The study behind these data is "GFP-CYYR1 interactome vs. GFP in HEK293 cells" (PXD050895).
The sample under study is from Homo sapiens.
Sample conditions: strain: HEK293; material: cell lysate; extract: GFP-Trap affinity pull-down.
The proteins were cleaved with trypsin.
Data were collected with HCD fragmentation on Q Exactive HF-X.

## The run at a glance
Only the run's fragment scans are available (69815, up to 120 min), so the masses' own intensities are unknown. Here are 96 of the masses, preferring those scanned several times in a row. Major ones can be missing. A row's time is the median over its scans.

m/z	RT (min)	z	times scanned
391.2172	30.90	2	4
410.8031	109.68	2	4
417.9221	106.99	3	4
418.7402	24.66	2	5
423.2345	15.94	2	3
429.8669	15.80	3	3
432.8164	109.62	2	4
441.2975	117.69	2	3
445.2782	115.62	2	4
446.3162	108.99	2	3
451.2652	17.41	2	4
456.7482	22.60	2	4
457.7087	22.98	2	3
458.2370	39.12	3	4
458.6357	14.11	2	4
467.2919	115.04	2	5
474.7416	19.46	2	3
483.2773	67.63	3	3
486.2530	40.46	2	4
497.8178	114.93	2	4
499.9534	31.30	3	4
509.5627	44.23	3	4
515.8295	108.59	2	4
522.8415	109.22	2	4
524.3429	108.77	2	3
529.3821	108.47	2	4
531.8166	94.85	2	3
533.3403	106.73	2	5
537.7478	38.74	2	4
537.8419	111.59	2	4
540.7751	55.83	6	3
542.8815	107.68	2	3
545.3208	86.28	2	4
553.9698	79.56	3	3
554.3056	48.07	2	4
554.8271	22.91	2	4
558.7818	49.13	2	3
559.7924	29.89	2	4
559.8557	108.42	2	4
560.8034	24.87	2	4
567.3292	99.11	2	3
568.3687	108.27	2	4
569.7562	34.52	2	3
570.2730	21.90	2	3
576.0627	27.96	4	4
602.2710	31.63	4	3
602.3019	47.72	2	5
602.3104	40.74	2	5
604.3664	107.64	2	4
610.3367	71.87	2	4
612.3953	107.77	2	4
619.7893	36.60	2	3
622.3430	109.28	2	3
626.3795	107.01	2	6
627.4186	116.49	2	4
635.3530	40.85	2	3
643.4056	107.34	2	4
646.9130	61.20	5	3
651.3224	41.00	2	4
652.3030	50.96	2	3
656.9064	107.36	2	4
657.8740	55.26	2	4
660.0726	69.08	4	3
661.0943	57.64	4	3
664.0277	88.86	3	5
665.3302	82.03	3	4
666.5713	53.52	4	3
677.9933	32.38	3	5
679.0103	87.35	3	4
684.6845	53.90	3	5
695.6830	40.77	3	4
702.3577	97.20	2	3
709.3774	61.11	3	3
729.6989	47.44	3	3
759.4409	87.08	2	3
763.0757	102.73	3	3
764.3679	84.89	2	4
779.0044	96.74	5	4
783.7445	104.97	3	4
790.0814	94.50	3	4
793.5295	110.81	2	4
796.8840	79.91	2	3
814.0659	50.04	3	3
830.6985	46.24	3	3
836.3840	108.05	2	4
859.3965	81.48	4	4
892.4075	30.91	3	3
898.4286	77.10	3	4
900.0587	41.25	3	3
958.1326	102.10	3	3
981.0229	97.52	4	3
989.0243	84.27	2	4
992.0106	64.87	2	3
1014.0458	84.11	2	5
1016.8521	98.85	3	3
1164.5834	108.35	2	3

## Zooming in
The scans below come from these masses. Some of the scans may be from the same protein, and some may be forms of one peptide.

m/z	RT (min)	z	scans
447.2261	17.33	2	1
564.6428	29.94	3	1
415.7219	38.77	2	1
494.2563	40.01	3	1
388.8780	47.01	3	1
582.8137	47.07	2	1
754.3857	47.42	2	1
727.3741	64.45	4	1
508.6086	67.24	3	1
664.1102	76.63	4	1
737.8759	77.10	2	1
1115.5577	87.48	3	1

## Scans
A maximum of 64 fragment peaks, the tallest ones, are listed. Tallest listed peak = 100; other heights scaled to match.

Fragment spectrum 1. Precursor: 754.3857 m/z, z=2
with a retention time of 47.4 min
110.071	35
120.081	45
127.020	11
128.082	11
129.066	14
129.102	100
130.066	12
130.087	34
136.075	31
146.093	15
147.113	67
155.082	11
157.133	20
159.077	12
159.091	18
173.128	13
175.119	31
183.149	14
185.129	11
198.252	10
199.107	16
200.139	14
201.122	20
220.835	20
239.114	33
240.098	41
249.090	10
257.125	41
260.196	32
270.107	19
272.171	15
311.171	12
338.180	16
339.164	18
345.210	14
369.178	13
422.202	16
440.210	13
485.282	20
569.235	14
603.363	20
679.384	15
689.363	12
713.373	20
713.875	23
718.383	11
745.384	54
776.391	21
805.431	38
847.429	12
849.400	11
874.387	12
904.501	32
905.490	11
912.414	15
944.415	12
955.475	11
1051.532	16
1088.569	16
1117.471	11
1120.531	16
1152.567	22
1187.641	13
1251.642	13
Labelled peaks:
y1	147.113
y2	260.196
y5	603.363
y7	805.431
y8	904.501
y9	1051.532
y10	1152.567
y11	1251.642
b2	257.125
y1-H2O	129.102
y1-NH3	130.087
b2-H2O	239.114
b2-NH3	240.098
b3-H2O	338.180
b3-NH3	339.164
b4-NH3	440.210
b10-H2O	1117.471
parent-H2O^2	745.384
Sequences that fit: {"QQVTM[Oxidation]VSDTEILK": "very high"}

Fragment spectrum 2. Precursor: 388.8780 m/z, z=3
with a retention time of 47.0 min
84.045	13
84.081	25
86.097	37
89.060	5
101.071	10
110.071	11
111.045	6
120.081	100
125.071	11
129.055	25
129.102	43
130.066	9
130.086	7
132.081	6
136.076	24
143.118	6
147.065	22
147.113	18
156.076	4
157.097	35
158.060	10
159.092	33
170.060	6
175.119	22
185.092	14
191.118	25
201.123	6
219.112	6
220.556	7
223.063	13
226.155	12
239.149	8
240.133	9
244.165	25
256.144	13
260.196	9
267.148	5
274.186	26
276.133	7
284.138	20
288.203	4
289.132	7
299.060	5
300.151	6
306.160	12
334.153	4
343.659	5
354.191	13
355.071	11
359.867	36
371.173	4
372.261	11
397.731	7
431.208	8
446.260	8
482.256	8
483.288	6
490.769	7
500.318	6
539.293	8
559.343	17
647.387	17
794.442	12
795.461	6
Labelled peaks:
y1	147.113
y2	244.165
y3	372.261
y4	500.318
y5	647.387
y6^2	397.731
y7^2	490.769
y8^2	539.293
y8^3	359.867
b2	185.092
b3	371.173
y1-H2O	129.102
y1-NH3	130.086
y2-H2O	226.155
y4-NH3	483.288
y7-NH3^2	482.256
a2	157.097
PWF internal	431.208
imm. Q-NH3	84.045
imm. K-NH3	84.081
imm. Q	101.071
imm. F	120.081
imm. W	159.092
Sequences that fit: {"SPWFFQKPK": "very high"}

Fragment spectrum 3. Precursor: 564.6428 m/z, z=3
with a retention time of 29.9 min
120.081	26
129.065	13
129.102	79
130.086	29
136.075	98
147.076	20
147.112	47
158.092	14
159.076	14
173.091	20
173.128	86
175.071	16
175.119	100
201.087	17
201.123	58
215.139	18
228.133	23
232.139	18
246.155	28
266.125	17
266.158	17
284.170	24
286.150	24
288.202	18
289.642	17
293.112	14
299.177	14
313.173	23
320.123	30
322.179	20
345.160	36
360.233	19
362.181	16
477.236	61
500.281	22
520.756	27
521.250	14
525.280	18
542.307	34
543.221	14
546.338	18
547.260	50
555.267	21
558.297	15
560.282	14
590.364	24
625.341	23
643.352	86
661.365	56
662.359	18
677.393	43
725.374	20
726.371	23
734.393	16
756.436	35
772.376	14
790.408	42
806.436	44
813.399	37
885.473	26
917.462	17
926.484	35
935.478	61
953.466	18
Labelled peaks:
y1	175.119
y5	590.364
y6	677.393
y7	806.436
y8	935.478
b5	542.307
b6	643.352
b6^2	322.179
b7	756.436
b8	885.473
y1-NH3	158.092
y8-H2O	917.462
b5-NH3	525.280
b6-H2O	625.341
b6-H2O^2	313.173
Sequences that fit: {"RGITNTLEESSSLKR picked at isotope +1": "very high"}

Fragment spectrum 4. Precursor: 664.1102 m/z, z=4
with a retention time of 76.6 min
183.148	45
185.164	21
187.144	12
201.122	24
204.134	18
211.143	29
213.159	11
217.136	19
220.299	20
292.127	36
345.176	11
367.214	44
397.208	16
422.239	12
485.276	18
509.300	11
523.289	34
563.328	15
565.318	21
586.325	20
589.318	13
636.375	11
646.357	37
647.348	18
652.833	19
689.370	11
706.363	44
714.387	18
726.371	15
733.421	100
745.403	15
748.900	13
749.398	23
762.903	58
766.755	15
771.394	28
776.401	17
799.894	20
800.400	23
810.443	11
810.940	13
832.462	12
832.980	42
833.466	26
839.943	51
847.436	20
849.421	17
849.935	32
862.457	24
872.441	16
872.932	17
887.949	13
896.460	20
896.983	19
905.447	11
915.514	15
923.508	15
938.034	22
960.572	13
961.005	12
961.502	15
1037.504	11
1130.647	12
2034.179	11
Labelled peaks:
y2	204.134
y4	422.239
y5	523.289
y6	636.375
y7	733.421
y7^2	367.214
y8	862.457
y11^2	565.318
b3	345.176
b12^2	706.363
b13^2	762.903
b15^2	839.943
b17^2	961.005
EIPG internal	397.208
b17^2 iso1	961.502
Sequences that fit: {"KSEPPPLDRVYEIPGLEPITFAGK": "high"}

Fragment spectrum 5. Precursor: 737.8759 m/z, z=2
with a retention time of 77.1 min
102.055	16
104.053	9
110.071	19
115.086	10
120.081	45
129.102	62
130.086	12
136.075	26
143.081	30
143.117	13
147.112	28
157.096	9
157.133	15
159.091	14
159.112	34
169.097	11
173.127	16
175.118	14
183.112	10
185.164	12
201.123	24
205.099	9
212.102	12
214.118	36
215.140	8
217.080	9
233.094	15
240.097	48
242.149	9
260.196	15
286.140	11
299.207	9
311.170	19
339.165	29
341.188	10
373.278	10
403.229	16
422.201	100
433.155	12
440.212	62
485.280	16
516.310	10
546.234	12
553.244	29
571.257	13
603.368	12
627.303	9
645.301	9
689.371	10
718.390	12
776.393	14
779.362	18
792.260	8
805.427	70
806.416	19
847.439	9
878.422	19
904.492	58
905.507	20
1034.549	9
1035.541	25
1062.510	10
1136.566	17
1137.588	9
Against scan 1, the neutral mass is about 33.02 Da lighter. Recurring here: scan 1's y1, y2, y5, y7 and y8.
Labelled peaks:
y1	147.112
y2	260.196
y3	373.278
y5	603.368
y6	718.390
y7	805.427
y8	904.492
y9	1035.541
b2	240.097
b3	339.165
b4	440.212
b5	571.257
y1-H2O	129.102
y1-NH3	130.086
b4-H2O	422.201
b5-H2O	553.244
a2	212.102
a3	311.170
VT-CO internal	173.127
VT-H2O internal	183.112
VT internal	201.123
TM-CO internal	205.099
DT internal	217.080
TM internal	233.094
SDTE internal	433.155
imm. E	102.055
imm. M	104.053
Sequences that fit: {"[Gln->pyro-Glu]-QQVTMVSDTEILK": "very high"}

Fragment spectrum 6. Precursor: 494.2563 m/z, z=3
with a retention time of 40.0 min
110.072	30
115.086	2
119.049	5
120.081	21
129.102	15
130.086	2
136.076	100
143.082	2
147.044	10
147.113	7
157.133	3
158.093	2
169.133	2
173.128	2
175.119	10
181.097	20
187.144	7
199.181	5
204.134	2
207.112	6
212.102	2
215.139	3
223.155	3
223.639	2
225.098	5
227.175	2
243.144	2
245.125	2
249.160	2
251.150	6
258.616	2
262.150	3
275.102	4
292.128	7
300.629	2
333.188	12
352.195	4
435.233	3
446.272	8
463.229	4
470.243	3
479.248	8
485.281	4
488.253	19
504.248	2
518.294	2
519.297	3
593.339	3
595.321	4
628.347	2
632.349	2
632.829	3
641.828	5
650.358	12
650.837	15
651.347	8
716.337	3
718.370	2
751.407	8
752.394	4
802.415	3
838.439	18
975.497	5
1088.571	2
Labelled peaks:
y1	175.119
y2	262.150
y3	333.188
y4	446.272
y4^2	223.639
y5	593.339
y6	650.358
y7	751.407
y8	838.439
y9	975.497
y9^2	488.253
y11^2	595.321
b2	292.128
y1-NH3	158.093
y2-NH3	245.125
y6-H2O	632.349
y9-H2O^2	479.248
y12-NH3^2	650.837
b2-NH3	275.102
TI-CO internal	187.144
TI internal	215.139
IH-CO internal	223.155
HS internal	225.098
IH internal	251.150
TIH internal	352.195
imm. H	110.072
imm. F	120.081
imm. Y	136.076
Sequences that fit: {"YQTIHSTGFLASR": "very high"}

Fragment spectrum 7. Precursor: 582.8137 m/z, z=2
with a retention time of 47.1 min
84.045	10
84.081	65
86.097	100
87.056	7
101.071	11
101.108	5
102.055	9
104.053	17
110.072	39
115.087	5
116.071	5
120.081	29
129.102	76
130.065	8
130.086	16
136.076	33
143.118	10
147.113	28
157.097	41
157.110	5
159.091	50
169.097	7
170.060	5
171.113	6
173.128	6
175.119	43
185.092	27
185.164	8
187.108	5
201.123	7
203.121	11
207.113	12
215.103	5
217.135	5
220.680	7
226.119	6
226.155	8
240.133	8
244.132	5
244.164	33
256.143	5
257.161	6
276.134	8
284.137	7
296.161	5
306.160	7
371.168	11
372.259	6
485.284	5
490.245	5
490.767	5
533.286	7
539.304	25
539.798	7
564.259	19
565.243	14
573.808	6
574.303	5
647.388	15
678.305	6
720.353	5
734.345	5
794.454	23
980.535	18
Same neutral mass as scan 2, in a different charge state and at about the same time. Recurring here: that scan's b2, b3, y1, y2, y3, y5, y7^2 and y8^2.
Labelled peaks:
y1	147.113
y2	244.164
y3	372.259
y5	647.388
y6	794.454
y7	980.535
y7^2	490.767
y8^2	539.304
b2	185.092
b3	371.168
y1-H2O	129.102
y1-NH3	130.086
y2-H2O	226.155
a2	157.097
parent-H2O^2	573.808
parent-NH3^2	574.303
imm. Q-NH3	84.045
imm. K-NH3	84.081
imm. Q	101.071
imm. K	101.108
imm. F	120.081
imm. W	159.091
Sequences that fit: {"SPWFFQKPK": "very high"}

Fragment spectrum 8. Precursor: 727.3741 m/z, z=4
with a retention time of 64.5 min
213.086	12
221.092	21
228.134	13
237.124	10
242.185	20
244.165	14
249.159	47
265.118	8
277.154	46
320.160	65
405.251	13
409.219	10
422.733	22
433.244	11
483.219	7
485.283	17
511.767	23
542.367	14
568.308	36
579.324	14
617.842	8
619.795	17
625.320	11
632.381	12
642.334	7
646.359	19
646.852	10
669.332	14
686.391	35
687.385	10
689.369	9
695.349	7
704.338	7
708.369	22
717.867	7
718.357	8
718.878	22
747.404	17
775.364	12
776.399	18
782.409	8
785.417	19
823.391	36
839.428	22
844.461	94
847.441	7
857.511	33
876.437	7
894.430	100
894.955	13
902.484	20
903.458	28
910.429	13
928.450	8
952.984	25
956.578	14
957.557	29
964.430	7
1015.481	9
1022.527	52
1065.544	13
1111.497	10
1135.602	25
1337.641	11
Labelled peaks:
y5	542.367
y8	857.511
y9	956.578
y15^2	785.417
b12^2	619.795
b13	1337.641
b13^2	669.332
b14^2	717.867
b15^2	775.364
b18^2	910.429
b9-H2O	903.458
Sequences that fit: {"SVEHAKPTAAMDVPDVGNMVSDLPGLKK": "high"}
Probably co-isolated: YLVQDTDEFILPTGANKTR (3+), giving b2 277.154, y6 646.359, y8 844.461, b8 964.430, b9 1111.497

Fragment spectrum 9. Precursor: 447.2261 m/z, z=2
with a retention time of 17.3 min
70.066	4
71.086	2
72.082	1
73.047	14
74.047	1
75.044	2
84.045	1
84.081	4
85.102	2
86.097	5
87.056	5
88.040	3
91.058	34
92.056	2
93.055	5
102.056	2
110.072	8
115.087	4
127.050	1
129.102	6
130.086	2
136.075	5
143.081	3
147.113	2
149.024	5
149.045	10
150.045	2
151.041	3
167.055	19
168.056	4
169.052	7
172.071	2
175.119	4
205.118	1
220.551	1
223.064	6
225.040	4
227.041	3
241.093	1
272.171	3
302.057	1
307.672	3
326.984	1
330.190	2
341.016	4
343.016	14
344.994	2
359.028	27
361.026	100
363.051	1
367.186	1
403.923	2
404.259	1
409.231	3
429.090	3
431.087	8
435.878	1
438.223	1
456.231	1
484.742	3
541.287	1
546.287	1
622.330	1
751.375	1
Labelled peaks:
y1	147.113
y5	622.330
y6	751.375
b2	143.081
y1-H2O	129.102
y1-NH3	130.086
y6-H2O^2	367.186
a2	115.087
parent-H2O^2	438.223
imm. E-H2O	84.045
imm. K-NH3	84.081
imm. D	88.040
imm. E	102.056
Sequences that fit: {"AAEDGFRK": "very low"}

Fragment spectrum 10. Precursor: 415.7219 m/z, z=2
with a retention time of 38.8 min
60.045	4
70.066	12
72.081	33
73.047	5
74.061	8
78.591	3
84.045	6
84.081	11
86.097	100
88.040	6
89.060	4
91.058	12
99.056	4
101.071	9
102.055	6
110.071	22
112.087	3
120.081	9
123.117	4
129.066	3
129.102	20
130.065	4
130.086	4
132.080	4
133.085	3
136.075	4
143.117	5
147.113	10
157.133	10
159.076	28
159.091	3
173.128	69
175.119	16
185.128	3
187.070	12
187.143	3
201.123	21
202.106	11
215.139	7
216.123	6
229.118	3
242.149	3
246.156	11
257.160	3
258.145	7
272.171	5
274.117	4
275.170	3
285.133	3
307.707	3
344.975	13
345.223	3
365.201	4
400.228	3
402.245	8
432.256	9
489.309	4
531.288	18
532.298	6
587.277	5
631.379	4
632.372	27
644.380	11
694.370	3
Labelled peaks:
y1	175.119
y3	402.245
y4	531.288
b2	187.070
a1	88.040
a2	159.076
imm. E-H2O	84.045
imm. L/I	86.097
imm. E	102.055
imm. R-NH3	112.087
Sequences that fit: {"DALENLR": "high"}

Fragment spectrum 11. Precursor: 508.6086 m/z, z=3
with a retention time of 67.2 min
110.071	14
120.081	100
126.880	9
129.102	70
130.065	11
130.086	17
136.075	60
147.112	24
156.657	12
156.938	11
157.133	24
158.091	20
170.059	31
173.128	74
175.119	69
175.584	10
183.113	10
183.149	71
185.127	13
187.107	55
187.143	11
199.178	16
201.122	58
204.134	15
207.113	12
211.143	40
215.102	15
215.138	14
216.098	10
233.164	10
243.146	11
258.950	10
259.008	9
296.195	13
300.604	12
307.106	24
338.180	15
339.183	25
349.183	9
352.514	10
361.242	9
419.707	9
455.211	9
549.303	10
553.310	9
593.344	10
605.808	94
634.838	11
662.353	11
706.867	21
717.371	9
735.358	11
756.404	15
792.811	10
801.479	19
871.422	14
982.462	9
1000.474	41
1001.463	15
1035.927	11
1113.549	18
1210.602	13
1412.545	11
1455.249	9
Labelled peaks:
y1	147.112
y2	204.134
y5	593.344
y6	756.404
y7	871.422
y8	1000.474
y9	1113.549
y10	1210.602
y10^2	605.808
y11^2	662.353
b2	201.122
y1-H2O	129.102
y1-NH3	130.086
y2-NH3	187.107
y8-H2O	982.462
b2-H2O	183.113
b3-H2O	296.195
a2	173.128
LP-CO internal	183.149
LP internal	211.143
NK internal	243.146
PIED internal	455.211
imm. F	120.081
imm. Y	136.075
Sequences that fit: {"ISLPIEDYFNKGK": "very high"}

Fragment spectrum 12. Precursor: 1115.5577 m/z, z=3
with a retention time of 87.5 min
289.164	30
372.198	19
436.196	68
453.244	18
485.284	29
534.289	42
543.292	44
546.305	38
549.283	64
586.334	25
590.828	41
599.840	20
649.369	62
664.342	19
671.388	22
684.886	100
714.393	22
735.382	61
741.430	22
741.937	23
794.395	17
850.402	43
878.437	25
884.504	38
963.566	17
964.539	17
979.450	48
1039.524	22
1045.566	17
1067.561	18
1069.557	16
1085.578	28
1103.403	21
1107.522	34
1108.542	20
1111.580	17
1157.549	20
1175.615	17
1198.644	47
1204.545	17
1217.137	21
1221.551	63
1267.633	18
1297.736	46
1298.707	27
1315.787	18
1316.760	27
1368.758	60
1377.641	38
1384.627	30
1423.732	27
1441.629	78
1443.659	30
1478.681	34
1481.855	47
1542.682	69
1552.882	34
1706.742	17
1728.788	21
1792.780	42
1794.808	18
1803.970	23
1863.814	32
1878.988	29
Labelled peaks:
y2	289.164
y3	436.196
y4	549.283
y6	735.382
y7	850.402
y8	979.450
y9	1107.522
y10	1221.551
y11	1384.627
y12	1441.629
y13	1542.682
y15	1792.780
y16	1863.814
b4	546.305
b6	714.393
b8	884.504
b10	1085.578
b10^2	543.292
b11	1198.644
b11^2	599.840
b12	1297.736
b12^2	649.369
b13	1368.758
b13^2	684.886
b14	1481.855
b14^2	741.430
b15	1552.882
y3-CH4SO	372.198
y4-CH4SO	485.284
y6-CH4SO	671.388
y10-CH4SO	1157.549
y10-NH3	1204.545
y12-CH4SO	1377.641
y13-CH4SO	1478.681
y15-CH4SO	1728.788
b10-H2O	1067.561
b10-H2O^2	534.289
b11-H2O^2	590.828
PAGIN internal	453.244
b14^2 iso1	741.937
Sequences that fit: {"FRELPAGINSIVAIASYTGYNQEDSVIM[Oxidation]NR": "very high"}

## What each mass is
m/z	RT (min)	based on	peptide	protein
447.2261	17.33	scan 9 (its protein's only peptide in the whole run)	AAEDGFRK (only a guess)	PACSIN3, if the peptide is right (rests on one peptide)
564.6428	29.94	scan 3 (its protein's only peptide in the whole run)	RGITNTLEESSSLKR picked at isotope +1	ERCC5 (rests on one peptide)
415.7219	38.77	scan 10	DALENLR	BCL10
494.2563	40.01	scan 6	YQTIHSTGFLASR	C15orf39
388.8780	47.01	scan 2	SPWFFQKPK	FAM120B
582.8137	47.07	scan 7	SPWFFQKPK	FAM120B
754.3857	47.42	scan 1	QQVTM[Oxidation]VSDTEILK	FAM120B
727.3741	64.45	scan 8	SVEHAKPTAAMDVPDVGNMVSDLPGLKK	C15orf39
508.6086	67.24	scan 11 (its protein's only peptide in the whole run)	ISLPIEDYFNKGK	ORC3 (rests on one peptide)
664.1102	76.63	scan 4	KSEPPPLDRVYEIPGLEPITFAGK	MRPL37
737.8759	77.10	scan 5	[Gln->pyro-Glu]-QQVTMVSDTEILK	FAM120B
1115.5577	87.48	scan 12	FRELPAGINSIVAIASYTGYNQEDSVIM[Oxidation]NR	POLR2B

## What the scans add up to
- Scans 1, 2, 5 and 7: 2 peptides of Constitutive coactivator of peroxisome proliferator-activated receptor gamma (FAM120B, Q96EK7). These scans cover residues 311-319 and 566-578 of its 910 residues.
- Scans 6 and 8: 2 peptides of Uncharacterized protein C15orf39 (C15orf39, Q6ZRI6). These scans cover residues 217-229 and 593-620 of its 1047 residues.